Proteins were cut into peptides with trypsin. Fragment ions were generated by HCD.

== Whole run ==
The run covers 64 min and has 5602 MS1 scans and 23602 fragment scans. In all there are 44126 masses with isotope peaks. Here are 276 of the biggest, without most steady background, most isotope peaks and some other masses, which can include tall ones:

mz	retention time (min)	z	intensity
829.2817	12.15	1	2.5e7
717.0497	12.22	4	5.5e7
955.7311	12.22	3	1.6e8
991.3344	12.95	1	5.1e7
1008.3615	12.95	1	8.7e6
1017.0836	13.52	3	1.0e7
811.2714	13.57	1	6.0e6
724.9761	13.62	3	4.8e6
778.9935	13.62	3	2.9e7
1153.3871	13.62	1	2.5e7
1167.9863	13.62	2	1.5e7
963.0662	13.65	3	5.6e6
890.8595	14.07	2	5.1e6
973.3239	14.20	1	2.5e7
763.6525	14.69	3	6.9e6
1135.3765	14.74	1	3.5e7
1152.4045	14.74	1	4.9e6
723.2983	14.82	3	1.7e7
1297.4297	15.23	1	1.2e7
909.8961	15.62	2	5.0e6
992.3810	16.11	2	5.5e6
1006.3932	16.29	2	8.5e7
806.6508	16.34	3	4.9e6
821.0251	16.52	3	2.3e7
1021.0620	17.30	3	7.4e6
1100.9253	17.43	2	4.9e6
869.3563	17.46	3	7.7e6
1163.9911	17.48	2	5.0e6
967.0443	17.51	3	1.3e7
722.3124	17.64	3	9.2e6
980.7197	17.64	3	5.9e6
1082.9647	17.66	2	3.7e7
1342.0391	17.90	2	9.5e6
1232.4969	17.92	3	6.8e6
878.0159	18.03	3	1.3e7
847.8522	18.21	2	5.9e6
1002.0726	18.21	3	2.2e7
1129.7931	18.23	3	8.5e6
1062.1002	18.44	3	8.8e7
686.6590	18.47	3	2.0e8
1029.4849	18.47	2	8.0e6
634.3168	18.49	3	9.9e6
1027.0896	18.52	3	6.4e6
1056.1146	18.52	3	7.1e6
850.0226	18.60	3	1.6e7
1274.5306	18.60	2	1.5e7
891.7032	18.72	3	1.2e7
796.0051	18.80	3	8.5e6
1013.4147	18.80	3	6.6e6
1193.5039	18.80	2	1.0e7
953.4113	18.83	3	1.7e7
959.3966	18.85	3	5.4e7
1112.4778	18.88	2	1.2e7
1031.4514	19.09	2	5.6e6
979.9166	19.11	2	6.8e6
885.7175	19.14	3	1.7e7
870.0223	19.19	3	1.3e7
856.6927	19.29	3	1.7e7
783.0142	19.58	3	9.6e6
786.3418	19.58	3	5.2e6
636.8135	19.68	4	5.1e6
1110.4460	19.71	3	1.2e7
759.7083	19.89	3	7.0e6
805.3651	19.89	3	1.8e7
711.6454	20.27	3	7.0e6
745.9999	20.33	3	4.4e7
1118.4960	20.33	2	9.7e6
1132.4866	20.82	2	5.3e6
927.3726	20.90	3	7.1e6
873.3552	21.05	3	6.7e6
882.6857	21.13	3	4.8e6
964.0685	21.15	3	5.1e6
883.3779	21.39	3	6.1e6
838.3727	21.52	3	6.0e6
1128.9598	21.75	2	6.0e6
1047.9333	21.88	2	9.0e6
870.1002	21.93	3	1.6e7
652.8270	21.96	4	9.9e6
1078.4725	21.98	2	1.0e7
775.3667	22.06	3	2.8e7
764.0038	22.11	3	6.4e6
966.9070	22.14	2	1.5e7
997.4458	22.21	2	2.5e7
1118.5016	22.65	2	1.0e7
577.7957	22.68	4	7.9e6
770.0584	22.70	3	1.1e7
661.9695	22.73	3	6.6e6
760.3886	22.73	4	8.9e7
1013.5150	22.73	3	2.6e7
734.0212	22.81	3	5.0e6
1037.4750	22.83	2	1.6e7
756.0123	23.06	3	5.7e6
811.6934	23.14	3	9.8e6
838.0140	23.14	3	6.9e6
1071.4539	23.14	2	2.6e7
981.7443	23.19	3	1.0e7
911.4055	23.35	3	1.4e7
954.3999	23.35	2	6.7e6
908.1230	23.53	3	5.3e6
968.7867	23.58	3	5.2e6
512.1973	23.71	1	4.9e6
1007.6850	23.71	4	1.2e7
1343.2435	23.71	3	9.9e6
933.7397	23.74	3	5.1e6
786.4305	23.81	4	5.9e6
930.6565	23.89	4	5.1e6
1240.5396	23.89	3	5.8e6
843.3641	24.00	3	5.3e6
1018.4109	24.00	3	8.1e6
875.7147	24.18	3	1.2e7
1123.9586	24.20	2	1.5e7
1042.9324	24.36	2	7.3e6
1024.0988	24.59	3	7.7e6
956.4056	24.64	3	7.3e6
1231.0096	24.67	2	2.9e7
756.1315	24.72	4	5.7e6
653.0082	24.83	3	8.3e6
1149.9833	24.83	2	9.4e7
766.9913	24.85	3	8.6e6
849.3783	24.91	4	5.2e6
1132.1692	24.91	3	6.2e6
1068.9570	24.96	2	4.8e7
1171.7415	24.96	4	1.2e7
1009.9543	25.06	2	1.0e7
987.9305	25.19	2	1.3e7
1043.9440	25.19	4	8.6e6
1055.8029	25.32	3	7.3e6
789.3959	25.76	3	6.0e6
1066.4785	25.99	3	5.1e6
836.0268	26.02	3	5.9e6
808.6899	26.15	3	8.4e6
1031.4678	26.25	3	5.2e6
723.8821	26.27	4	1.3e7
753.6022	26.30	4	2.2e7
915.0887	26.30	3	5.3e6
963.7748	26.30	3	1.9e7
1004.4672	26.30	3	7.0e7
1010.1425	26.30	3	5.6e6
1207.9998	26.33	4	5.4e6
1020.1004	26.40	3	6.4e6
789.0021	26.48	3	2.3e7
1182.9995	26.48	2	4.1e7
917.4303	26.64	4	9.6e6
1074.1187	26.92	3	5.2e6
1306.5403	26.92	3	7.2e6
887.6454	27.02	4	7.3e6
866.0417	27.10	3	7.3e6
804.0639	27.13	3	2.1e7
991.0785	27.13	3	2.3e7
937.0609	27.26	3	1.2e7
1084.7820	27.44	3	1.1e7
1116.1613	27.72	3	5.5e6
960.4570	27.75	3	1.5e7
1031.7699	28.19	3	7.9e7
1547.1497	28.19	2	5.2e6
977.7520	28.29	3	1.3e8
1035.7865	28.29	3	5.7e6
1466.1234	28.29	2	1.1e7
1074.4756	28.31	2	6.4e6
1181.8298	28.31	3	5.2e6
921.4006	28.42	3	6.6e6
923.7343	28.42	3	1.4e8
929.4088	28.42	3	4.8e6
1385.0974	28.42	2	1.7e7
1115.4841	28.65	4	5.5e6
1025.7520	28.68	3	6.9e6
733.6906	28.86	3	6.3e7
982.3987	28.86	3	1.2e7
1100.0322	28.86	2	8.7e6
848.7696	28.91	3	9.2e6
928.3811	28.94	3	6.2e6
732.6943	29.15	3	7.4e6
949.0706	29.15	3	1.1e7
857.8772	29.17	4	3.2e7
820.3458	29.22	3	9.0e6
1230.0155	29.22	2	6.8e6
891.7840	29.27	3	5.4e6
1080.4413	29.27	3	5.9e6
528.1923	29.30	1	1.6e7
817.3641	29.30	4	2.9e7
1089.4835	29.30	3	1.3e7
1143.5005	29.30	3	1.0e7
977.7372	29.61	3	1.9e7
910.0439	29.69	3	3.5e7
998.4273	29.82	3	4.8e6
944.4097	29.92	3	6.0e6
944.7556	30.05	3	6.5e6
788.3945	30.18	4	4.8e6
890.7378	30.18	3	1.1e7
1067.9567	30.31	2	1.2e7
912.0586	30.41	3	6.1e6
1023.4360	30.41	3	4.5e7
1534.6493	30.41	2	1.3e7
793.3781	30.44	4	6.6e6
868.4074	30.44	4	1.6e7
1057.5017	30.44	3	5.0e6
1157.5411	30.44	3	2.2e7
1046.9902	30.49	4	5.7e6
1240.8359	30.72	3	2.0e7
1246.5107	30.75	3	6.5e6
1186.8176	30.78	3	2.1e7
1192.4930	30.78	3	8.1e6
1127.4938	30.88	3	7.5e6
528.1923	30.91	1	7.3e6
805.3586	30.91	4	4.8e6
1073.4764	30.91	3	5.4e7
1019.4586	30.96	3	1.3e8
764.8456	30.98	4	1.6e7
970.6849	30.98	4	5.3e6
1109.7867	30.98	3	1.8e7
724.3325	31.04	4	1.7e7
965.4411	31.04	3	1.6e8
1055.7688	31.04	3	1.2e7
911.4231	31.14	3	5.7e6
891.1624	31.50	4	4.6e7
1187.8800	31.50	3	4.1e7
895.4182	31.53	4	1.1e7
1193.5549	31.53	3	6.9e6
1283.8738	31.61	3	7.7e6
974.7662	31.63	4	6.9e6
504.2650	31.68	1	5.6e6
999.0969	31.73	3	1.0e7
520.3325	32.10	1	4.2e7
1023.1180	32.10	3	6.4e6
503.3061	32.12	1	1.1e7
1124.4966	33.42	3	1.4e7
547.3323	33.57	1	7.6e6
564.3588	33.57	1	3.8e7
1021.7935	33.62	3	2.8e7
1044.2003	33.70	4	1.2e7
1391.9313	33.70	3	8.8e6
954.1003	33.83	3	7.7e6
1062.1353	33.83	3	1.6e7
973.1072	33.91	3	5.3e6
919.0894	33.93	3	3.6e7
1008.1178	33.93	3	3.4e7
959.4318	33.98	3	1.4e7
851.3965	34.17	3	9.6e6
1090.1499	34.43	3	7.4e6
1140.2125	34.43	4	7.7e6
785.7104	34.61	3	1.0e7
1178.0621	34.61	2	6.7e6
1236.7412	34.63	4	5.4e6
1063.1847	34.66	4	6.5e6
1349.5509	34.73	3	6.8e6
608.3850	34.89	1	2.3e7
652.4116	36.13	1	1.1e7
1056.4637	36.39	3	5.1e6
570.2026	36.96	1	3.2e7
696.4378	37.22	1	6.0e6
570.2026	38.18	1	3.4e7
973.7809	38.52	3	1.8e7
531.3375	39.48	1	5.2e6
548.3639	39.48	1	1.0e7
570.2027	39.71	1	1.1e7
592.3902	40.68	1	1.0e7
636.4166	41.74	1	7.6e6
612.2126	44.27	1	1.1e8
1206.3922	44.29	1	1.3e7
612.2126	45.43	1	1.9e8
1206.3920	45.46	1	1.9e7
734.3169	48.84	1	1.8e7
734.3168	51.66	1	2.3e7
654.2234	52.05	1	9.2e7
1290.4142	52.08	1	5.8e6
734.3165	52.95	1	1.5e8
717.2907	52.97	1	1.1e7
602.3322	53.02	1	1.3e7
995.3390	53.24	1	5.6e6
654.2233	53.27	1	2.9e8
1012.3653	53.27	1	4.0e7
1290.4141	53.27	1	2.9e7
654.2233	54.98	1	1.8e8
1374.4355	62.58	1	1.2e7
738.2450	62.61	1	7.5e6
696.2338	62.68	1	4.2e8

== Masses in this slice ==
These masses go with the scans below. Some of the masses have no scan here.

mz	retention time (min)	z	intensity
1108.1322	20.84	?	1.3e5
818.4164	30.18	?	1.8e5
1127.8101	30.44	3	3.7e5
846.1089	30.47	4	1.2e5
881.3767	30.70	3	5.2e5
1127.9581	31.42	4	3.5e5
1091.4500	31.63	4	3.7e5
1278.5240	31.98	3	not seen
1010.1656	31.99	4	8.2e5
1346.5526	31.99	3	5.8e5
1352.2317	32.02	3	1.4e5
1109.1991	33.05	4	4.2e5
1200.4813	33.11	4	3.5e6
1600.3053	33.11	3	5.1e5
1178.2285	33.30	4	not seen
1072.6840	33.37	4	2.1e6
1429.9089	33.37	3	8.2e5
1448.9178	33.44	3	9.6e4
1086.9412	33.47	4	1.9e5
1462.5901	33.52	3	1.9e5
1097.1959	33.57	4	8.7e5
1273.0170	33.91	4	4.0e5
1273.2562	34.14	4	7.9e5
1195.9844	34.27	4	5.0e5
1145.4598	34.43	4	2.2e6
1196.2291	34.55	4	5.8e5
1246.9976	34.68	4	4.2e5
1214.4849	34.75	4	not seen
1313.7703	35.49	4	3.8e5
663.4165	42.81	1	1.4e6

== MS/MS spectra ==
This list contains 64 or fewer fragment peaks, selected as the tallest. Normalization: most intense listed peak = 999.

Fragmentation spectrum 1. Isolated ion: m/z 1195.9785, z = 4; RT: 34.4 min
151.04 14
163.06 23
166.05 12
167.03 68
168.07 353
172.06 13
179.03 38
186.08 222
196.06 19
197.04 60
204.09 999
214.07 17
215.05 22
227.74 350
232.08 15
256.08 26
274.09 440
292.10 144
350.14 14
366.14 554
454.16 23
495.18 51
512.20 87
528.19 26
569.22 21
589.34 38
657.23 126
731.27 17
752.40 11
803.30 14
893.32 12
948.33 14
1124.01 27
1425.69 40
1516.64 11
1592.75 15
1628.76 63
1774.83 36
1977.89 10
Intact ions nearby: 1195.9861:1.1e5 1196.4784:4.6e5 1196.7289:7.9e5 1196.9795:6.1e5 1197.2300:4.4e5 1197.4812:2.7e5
Fragment annotation: nothing assigned
Hits: no reliable match

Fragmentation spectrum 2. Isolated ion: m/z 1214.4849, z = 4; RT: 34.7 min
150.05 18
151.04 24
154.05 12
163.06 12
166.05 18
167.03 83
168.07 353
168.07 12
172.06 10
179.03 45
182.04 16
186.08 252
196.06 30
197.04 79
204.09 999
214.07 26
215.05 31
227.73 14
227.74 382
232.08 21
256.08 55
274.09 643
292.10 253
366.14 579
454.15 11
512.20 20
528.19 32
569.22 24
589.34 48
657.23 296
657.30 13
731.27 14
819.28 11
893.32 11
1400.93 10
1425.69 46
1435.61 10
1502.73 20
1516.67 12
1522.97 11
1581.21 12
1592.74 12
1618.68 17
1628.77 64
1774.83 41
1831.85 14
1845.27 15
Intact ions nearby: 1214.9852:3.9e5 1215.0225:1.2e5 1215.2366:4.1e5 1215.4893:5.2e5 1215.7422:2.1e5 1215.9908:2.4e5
Fragment annotation: nothing assigned
Hits: no confident match

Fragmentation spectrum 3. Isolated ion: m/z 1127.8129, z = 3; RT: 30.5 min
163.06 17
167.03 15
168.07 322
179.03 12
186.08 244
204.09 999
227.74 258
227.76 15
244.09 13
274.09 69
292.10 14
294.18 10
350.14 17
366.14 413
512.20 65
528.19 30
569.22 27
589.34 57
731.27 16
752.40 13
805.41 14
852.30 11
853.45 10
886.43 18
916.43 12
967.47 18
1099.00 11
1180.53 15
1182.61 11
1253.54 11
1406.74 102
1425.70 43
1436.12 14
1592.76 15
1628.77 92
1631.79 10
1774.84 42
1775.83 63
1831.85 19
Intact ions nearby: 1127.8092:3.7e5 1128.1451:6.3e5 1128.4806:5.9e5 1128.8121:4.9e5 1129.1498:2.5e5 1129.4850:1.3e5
Fragment annotation:
168.07 → HexNAc-2H2O
186.08 → HexNAc-H2O
204.09 → HexNAc
244.09 → b2+
366.14 → HexHexNAc
512.20 → HexHexNAcFuc
528.19 → Hex2HexNAc
589.34 → y5+
752.40 → y6+
853.45 → y7+
916.43 → Y2++
1182.61 → y10+
1425.70 → Y0+
1628.77 → Y1+
1774.84 → Y1+Fuc+
1775.83 → Y1+Fuc+ isotope
1831.85 → Y2+
Hits: {"NESLETYPLTMK carrying about 1956 Da of N-glycan of unsettled composition": 0.90}

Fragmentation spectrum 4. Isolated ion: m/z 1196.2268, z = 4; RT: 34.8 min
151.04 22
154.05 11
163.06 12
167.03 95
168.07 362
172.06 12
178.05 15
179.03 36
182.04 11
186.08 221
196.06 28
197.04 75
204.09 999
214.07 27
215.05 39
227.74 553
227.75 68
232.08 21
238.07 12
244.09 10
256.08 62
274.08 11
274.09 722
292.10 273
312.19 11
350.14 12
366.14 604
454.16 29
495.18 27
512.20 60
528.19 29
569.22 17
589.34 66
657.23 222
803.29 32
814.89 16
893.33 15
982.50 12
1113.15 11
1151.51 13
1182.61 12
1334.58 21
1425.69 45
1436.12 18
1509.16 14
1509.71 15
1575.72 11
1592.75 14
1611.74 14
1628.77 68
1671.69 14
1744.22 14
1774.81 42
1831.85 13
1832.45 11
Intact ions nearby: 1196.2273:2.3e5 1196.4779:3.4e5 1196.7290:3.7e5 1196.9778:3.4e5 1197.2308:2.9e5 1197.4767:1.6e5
Fragment annotation:
168.07 → HexNAc-2H2O
186.08 → HexNAc-H2O
204.09 → HexNAc
244.09 → b2+
274.09 → NeuAc-H2O
292.10 → NeuAc
312.19 → internal PLT
366.14 → HexHexNAc
512.20 → HexHexNAcFuc
528.19 → Hex2HexNAc
589.34 → y5+
657.23 → HexHexNAcNeuAc
814.89 → Y1++
982.50 → y8+
1182.61 → y10+
1425.69 → Y0+
1628.77 → Y1+
1774.81 → Y1+Fuc+
1831.85 → Y2+
Hits: {"NESLETYPLTMK, glycosylated (about 3356 Da of glycan, composition uncertain)": 0.90}

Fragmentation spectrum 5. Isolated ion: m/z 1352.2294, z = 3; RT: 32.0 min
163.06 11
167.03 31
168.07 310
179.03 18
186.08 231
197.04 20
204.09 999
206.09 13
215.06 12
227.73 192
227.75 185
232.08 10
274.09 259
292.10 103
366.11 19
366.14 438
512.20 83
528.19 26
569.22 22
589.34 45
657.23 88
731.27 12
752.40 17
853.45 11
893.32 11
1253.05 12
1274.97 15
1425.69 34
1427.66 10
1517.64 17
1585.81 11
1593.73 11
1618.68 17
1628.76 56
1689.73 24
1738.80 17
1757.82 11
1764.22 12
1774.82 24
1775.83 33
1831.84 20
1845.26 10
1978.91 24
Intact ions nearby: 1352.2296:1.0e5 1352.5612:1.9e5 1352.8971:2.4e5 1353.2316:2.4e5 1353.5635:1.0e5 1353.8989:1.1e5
Fragment annotation:
168.07 → HexNAc-2H2O
186.08 → HexNAc-H2O
204.09 → HexNAc
366.14 → HexHexNAc
512.20 → HexHexNAcFuc
528.19 → Hex2HexNAc
589.34 → y5+
752.40 → y6+
853.45 → y7+
1425.69 → Y0+
1628.76 → Y1+
1774.82 → Y1+Fuc+
1775.83 → Y1+Fuc+ isotope
1831.84 → Y2+
Hits: {"NESLETYPLTMK with an N-glycan of about 2629 Da, composition not settled": 0.90}

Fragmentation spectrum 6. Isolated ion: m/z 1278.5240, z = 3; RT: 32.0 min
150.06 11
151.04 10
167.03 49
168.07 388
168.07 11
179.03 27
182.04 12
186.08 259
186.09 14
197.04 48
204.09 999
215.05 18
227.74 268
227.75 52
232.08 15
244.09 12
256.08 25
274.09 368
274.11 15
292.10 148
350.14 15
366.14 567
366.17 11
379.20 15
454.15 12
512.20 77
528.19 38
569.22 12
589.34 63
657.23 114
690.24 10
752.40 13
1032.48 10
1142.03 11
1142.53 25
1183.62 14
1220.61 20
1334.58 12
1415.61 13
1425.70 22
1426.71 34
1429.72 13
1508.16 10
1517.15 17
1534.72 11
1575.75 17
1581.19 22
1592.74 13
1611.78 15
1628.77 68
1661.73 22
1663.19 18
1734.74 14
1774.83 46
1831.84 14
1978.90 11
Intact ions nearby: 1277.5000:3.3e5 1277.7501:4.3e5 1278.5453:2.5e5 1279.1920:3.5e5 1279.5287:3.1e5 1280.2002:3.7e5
Fragment annotation:
168.07 → HexNAc-2H2O
186.08 → HexNAc-H2O
204.09 → HexNAc
244.09 → b2+
274.09 → NeuAc-H2O
292.10 → NeuAc
366.14 → HexHexNAc
379.20 → y3+
528.19 → Hex2HexNAc
589.34 → y5+
657.23 → HexHexNAcNeuAc
752.40 → y6+
1425.70 → Y0+
1426.71 → Y0+ isotope
1628.77 → Y1+
1831.84 → Y2+
Hits: {"NESLETYPLTMK with an N-glycan of about 2408 Da, composition not settled": 0.90}

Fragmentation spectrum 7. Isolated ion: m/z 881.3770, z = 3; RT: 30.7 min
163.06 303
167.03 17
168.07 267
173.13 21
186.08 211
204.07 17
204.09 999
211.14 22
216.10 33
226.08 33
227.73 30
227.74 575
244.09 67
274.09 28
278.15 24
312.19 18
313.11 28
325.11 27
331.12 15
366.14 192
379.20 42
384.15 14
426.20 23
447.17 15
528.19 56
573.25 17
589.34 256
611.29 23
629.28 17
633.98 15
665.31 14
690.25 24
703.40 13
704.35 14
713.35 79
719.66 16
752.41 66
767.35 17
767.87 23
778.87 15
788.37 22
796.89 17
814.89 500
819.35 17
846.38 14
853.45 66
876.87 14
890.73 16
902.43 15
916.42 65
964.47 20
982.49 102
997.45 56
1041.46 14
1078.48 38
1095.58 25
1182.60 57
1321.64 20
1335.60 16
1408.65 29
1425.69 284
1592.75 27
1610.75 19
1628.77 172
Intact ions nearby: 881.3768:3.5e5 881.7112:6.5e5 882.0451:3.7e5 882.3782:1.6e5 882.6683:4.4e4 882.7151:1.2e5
Fragment annotation:
168.07 → HexNAc-2H2O
186.08 → HexNAc-H2O
204.09 → HexNAc
211.14 → internal PL
216.10 → a2+
226.08 → b2-H2O+
244.09 → b2+
278.15 → y2+
312.19 → internal PLT
313.11 → b3-H2O+
331.12 → b3+
366.14 → HexHexNAc
379.20 → y3+
426.20 → b4-H2O+
528.19 → Hex2HexNAc
573.25 → b5+
589.34 → y5+
611.29 → Y2+++
665.31 → Y3+++
713.35 → Y0++
752.41 → y6+
814.89 → Y1++
819.35 → b7-H2O+
853.45 → y7+
916.42 → Y2++
964.47 → y8-H2O+
982.49 → y8+
997.45 → Y3++
1078.48 → Y4++
1095.58 → y9+
1182.60 → y10+
1425.69 → Y0+
1628.77 → Y1+
Hits: {"N[+1216.4229]ESLETYPLTMK": 0.90}

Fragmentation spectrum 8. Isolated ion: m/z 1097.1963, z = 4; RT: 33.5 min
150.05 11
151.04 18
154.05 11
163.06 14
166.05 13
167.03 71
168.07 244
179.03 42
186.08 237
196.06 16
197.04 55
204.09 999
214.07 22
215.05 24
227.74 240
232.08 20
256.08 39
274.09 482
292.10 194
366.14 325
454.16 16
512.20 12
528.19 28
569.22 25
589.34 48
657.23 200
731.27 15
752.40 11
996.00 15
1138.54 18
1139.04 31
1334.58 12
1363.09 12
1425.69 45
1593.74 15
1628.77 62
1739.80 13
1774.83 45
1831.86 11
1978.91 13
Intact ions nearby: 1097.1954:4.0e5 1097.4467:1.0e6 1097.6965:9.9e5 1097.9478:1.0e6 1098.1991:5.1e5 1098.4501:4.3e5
Fragment annotation: nothing assigned
Hits: no peptide assigned

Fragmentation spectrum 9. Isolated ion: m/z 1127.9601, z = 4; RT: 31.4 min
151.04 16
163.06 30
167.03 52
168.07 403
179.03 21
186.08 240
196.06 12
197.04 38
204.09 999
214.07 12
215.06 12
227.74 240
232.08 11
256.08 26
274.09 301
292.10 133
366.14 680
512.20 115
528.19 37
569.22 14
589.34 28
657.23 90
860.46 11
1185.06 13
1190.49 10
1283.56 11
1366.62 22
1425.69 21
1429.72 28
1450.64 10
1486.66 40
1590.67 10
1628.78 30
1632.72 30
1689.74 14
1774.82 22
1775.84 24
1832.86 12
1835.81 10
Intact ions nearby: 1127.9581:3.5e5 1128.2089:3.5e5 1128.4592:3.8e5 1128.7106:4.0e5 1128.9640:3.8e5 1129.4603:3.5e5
Fragment annotation: nothing assigned
Hits: no peptide assigned

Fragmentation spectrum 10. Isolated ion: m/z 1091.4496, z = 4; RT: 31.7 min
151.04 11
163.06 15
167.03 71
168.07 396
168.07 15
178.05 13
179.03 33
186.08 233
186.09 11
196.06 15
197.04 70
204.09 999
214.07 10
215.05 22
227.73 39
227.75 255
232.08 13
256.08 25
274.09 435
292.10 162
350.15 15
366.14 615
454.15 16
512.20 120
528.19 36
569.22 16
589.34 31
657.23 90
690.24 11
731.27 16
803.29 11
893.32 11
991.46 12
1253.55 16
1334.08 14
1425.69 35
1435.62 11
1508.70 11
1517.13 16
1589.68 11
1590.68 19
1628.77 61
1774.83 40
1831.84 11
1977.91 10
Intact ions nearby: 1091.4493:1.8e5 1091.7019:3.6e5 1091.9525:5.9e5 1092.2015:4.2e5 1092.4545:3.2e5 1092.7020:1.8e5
Fragment annotation: nothing assigned
Hits: unknown

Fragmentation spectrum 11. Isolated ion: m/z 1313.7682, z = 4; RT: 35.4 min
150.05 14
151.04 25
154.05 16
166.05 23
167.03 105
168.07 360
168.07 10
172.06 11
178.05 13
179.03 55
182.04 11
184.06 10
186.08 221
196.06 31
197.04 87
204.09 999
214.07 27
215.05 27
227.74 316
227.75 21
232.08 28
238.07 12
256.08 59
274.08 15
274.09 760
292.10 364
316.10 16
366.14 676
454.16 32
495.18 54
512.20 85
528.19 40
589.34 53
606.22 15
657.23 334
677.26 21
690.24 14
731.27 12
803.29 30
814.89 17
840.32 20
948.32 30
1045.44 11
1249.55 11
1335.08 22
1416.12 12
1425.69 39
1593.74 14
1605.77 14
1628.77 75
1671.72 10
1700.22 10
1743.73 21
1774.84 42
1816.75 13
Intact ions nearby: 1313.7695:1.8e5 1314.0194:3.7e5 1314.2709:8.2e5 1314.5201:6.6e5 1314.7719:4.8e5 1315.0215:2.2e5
Fragment annotation: nothing assigned
Hits: unidentified

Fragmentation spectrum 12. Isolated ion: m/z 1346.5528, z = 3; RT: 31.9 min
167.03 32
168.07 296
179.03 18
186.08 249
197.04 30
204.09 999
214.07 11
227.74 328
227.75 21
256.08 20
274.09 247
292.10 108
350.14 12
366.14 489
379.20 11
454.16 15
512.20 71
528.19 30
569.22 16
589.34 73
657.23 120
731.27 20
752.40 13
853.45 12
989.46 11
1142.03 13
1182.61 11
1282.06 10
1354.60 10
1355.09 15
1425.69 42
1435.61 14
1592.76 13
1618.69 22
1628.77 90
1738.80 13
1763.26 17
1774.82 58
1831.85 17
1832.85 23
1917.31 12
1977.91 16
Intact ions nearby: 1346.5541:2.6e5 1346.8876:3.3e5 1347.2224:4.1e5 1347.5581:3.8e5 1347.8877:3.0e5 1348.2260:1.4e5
Fragment annotation:
168.07 → HexNAc-2H2O
186.08 → HexNAc-H2O
204.09 → HexNAc
274.09 → NeuAc-H2O
292.10 → NeuAc
366.14 → HexHexNAc
379.20 → y3+
512.20 → HexHexNAcFuc
528.19 → Hex2HexNAc
589.34 → y5+
657.23 → HexHexNAcNeuAc
752.40 → y6+
853.45 → y7+
989.46 → Y2+Fuc++
1182.61 → y10+
1425.69 → Y0+
1628.77 → Y1+
1774.82 → Y1+Fuc+
1831.85 → Y2+
1832.85 → Y2+ isotope
1977.91 → Y2+Fuc+
Hits: {"NESLETYPLTMK plus an N-glycan near 2612 Da; its composition is open": 0.90}

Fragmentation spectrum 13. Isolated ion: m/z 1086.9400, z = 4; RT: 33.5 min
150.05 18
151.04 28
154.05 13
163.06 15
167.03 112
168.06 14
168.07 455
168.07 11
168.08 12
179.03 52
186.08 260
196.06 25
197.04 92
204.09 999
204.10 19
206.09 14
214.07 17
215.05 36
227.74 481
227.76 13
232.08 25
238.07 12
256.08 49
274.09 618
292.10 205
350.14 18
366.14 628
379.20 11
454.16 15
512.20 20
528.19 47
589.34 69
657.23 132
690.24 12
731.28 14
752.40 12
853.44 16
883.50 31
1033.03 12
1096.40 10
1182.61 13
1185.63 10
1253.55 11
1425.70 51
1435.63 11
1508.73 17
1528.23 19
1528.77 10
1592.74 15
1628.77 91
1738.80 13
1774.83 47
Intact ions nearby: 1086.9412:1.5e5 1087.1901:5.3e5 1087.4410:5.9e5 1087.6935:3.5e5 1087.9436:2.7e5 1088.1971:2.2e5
Fragment annotation:
168.07 → HexNAc-2H2O
186.08 → HexNAc-H2O
204.09 → HexNAc
274.09 → NeuAc-H2O
292.10 → NeuAc
366.14 → HexHexNAc
379.20 → y3+
512.20 → HexHexNAcFuc
528.19 → Hex2HexNAc
589.34 → y5+
657.23 → HexHexNAcNeuAc
752.40 → y6+
853.44 → y7+
1182.61 → y10+
1425.70 → Y0+
1628.77 → Y1+
1774.83 → Y1+Fuc+
Hits: {"N[+2919.0419]ESLETYPLTMK": 0.90}

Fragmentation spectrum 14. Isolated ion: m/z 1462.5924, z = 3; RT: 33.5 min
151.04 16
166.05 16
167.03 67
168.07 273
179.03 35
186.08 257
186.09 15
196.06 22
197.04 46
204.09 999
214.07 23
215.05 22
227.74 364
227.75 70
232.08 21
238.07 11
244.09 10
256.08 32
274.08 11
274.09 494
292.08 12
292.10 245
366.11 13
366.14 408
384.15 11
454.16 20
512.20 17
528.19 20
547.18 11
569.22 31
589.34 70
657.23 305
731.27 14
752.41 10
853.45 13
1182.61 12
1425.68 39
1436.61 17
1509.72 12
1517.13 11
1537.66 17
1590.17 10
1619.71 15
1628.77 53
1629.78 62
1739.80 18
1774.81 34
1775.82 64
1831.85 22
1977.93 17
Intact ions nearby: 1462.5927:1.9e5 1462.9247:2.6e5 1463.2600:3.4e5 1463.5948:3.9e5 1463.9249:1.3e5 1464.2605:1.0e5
Fragment annotation:
168.07 → HexNAc-2H2O
186.08 → HexNAc-H2O
204.09 → HexNAc
244.09 → b2+
274.09 → NeuAc-H2O
292.10 → NeuAc
366.14 → HexHexNAc
512.20 → HexHexNAcFuc
528.19 → Hex2HexNAc
589.34 → y5+
657.23 → HexHexNAcNeuAc
752.41 → y6+
853.45 → y7+
1182.61 → y10+
1425.68 → Y0+
1628.77 → Y1+
1629.78 → Y1+ isotope
1831.85 → Y2+
Hits: {"N[+2960.0685]ESLETYPLTMK": 0.90}

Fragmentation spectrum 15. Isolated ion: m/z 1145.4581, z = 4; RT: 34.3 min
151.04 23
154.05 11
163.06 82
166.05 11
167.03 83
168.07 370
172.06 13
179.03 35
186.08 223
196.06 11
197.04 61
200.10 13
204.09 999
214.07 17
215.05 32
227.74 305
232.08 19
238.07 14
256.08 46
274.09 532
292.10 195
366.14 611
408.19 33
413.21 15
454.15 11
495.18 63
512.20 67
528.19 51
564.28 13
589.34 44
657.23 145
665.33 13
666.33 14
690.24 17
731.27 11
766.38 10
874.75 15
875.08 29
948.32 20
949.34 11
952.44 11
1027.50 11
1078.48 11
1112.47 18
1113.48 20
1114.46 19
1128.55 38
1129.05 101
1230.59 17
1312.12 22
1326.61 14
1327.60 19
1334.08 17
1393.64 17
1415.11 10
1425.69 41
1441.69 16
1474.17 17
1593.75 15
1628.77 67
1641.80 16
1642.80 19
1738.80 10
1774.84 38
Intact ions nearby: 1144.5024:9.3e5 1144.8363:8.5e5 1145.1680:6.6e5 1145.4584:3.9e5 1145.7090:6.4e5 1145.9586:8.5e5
Fragment annotation: nothing assigned
Hits: no confident match

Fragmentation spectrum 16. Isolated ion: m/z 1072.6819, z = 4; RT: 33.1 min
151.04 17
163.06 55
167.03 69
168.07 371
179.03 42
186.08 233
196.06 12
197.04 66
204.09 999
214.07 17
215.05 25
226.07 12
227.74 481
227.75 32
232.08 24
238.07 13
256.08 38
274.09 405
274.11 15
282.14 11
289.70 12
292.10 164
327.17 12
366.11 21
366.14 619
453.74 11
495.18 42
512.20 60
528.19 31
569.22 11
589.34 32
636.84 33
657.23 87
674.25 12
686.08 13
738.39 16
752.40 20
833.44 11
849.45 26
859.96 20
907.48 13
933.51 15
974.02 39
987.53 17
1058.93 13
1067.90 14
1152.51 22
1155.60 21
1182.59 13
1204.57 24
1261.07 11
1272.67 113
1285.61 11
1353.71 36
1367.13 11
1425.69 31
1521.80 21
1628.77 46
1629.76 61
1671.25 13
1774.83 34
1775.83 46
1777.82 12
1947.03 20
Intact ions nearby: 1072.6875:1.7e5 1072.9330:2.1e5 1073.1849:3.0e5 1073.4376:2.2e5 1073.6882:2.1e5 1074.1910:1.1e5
Fragment annotation:
168.07 → HexNAc-2H2O
186.08 → HexNAc-H2O
204.09 → HexNAc
274.09 → NeuAc-H2O
292.10 → NeuAc
366.14 → HexHexNAc
512.20 → HexHexNAcFuc
528.19 → Hex2HexNAc
589.34 → y5+
657.23 → HexHexNAcNeuAc
752.40 → y6+
1182.59 → y10+
1425.69 → Y0+
1628.77 → Y1+
1629.76 → Y1+ isotope
1774.83 → Y1+Fuc+
1775.83 → Y1+Fuc+ isotope
Hits: {"NESLETYPLTMK with an N-glycan of about 2862 Da, composition not settled": 0.90}

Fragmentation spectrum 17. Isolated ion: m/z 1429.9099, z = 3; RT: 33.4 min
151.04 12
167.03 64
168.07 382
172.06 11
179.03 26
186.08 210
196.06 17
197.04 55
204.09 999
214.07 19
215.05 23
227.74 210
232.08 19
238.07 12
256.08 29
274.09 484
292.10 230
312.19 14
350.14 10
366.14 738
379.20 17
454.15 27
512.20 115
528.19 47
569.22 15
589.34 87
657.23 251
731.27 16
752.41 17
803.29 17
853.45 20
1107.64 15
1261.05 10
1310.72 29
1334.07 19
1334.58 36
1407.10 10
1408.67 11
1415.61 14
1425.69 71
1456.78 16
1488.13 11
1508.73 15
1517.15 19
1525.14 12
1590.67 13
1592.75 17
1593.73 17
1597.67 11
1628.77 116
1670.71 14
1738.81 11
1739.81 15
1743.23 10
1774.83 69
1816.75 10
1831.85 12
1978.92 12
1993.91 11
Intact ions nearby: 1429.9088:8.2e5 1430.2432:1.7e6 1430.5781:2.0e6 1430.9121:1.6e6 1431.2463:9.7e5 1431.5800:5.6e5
Fragment annotation:
168.07 → HexNAc-2H2O
186.08 → HexNAc-H2O
204.09 → HexNAc
274.09 → NeuAc-H2O
292.10 → NeuAc
312.19 → internal PLT
366.14 → HexHexNAc
379.20 → y3+
512.20 → HexHexNAcFuc
528.19 → Hex2HexNAc
589.34 → y5+
657.23 → HexHexNAcNeuAc
752.41 → y6+
853.45 → y7+
1425.69 → Y0+
1628.77 → Y1+
1774.83 → Y1+Fuc+
1831.85 → Y2+
1993.91 → Y3+
Hits: {"NESLETYPLTMK plus an N-glycan near 2862 Da; its composition is open": 0.90}

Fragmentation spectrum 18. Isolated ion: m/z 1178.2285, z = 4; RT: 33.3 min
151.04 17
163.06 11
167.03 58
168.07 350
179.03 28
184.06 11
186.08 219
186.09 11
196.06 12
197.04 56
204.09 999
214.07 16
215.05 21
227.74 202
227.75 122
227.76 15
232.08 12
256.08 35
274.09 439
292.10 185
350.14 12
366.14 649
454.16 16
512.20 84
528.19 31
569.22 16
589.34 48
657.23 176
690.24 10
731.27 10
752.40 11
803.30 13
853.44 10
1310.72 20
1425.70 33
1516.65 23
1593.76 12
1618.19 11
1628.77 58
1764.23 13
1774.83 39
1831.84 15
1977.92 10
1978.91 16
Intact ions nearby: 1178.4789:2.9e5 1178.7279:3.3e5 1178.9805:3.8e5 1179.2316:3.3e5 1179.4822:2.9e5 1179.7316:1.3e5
Fragment annotation:
168.07 → HexNAc-2H2O
186.08 → HexNAc-H2O
204.09 → HexNAc
274.09 → NeuAc-H2O
292.10 → NeuAc
366.14 → HexHexNAc
512.20 → HexHexNAcFuc
528.19 → Hex2HexNAc
589.34 → y5+
657.23 → HexHexNAcNeuAc
752.40 → y6+
853.44 → y7+
1425.70 → Y0+
1628.77 → Y1+
1774.83 → Y1+Fuc+
1831.84 → Y2+
1977.92 → Y2+Fuc+
1978.91 → Y2+Fuc+ isotope
Hits: {"N[+3284.1741]ESLETYPLTMK": 0.90}

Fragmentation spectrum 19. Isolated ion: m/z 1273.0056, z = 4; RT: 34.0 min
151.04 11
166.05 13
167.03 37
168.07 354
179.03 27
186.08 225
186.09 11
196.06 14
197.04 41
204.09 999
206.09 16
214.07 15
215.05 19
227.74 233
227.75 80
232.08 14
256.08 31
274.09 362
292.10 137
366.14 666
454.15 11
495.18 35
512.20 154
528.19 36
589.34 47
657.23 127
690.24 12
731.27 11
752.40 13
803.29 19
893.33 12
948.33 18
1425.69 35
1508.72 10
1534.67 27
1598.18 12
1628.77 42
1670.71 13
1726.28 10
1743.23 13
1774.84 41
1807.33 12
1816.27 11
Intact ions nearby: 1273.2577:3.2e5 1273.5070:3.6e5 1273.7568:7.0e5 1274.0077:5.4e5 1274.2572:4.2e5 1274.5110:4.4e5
Fragment annotation: nothing assigned
Hits: no confident match

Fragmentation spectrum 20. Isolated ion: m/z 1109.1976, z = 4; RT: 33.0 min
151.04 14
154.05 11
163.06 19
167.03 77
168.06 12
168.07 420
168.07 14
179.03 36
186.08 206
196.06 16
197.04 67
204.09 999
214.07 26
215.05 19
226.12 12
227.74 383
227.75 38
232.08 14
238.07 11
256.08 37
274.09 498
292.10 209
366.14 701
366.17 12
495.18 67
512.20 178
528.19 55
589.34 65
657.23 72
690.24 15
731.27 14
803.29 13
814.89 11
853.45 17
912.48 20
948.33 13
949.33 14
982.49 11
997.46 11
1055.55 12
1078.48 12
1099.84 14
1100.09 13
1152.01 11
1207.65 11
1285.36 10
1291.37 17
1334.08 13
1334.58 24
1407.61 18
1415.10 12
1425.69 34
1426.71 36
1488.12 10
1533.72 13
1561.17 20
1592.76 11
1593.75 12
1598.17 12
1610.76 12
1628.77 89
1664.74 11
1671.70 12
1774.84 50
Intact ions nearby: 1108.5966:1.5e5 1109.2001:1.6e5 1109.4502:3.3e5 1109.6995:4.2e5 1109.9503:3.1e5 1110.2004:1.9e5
Fragment annotation:
168.07 → HexNAc-2H2O
186.08 → HexNAc-H2O
204.09 → HexNAc
274.09 → NeuAc-H2O
292.10 → NeuAc
366.14 → HexHexNAc
512.20 → HexHexNAcFuc
528.19 → Hex2HexNAc
589.34 → y5+
657.23 → HexHexNAcNeuAc
814.89 → Y1++
853.45 → y7+
982.49 → y8+
997.46 → Y3++
1078.48 → Y4++
1425.69 → Y0+
1426.71 → Y0+ isotope
1628.77 → Y1+
1774.84 → Y1+Fuc+
Hits: {"N[+3007.0580]ESLETYPLTMK isolated at M+1": 0.90}

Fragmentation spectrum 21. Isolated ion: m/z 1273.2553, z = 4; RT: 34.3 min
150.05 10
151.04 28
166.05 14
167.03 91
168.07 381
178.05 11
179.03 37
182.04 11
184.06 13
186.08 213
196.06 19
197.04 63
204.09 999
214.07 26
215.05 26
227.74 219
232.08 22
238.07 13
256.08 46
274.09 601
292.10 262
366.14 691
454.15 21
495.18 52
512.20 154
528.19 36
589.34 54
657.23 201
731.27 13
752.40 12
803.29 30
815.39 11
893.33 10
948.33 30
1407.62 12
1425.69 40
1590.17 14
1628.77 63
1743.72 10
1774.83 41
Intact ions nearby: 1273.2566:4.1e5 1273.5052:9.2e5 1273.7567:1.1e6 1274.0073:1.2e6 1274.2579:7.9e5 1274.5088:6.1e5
Fragment annotation: nothing assigned
Hits: unidentified

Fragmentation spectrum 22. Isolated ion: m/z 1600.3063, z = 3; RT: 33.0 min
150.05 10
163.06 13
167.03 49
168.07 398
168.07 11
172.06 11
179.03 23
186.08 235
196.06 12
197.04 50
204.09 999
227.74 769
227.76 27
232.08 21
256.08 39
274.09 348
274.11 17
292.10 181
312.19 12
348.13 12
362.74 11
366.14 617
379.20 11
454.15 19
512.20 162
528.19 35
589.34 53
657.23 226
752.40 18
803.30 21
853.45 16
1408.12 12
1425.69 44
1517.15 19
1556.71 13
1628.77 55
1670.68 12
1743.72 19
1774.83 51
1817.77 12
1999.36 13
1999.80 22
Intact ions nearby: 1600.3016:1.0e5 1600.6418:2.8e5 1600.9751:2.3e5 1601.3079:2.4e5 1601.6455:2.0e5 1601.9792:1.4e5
Fragment annotation:
168.07 → HexNAc-2H2O
186.08 → HexNAc-H2O
204.09 → HexNAc
274.09 → NeuAc-H2O
292.10 → NeuAc
312.19 → internal PLT
366.14 → HexHexNAc
379.20 → y3+
512.20 → HexHexNAcFuc
528.19 → Hex2HexNAc
589.34 → y5+
657.23 → HexHexNAcNeuAc
752.40 → y6+
853.45 → y7+
1425.69 → Y0+
1628.77 → Y1+
1774.83 → Y1+Fuc+
Hits: {"N[+3372.1902]ESLETYPLTMK isolated at M+1": 0.90}

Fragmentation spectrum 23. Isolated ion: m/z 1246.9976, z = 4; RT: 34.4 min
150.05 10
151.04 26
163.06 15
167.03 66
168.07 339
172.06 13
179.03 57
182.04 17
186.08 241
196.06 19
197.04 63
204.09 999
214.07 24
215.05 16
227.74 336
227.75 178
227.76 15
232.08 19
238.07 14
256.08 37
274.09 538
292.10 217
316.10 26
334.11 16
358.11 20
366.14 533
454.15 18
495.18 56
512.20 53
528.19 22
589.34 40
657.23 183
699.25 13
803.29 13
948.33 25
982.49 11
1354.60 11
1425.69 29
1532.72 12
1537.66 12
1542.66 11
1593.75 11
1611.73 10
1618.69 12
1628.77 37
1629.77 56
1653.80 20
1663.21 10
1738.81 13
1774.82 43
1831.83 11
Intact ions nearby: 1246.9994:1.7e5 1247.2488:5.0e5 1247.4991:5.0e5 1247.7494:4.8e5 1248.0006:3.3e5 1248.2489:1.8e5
Fragment annotation: nothing assigned
Hits: unidentified

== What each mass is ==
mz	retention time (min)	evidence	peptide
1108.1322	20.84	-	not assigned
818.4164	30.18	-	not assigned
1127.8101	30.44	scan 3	NESLETYPLTMK carrying about 1956 Da of N-glycan of unsettled composition
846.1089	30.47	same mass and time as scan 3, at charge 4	NESLETYPLTMK with an N-glycan of about 1956 Da, composition not settled
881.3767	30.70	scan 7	N[+1216.4229]ESLETYPLTMK
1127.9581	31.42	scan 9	not assigned
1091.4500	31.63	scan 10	not assigned
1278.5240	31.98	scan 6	NESLETYPLTMK with an N-glycan of about 2408 Da, composition not settled
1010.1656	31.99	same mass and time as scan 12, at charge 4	NESLETYPLTMK carrying about 2612 Da of N-glycan of unsettled composition
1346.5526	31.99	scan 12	NESLETYPLTMK, glycosylated (about 2612 Da of glycan, composition uncertain)
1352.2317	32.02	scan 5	NESLETYPLTMK with an N-glycan of about 2629 Da, composition not settled
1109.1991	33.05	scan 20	N[+3007.0580]ESLETYPLTMK isolated at M+1
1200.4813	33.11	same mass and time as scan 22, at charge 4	N[+3372.1902]ESLETYPLTMK isolated at M+1
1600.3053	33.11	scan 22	N[+3372.1902]ESLETYPLTMK isolated at M+1
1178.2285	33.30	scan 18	N[+3284.1741]ESLETYPLTMK
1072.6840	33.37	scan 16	NESLETYPLTMK, glycosylated (about 2862 Da of glycan, composition uncertain)
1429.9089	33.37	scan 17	NESLETYPLTMK carrying about 2862 Da of N-glycan of unsettled composition
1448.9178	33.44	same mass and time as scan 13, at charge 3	N[+2919.0419]ESLETYPLTMK
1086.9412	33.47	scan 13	N[+2919.0419]ESLETYPLTMK
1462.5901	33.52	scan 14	N[+2960.0685]ESLETYPLTMK
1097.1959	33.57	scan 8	not assigned
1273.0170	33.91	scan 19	not assigned
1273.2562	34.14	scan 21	not assigned
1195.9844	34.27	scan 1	not assigned
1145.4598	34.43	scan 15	not assigned
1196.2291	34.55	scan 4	NESLETYPLTMK carrying about 3356 Da of N-glycan of unsettled composition
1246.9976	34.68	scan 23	not assigned
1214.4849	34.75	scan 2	not assigned
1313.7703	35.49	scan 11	not assigned
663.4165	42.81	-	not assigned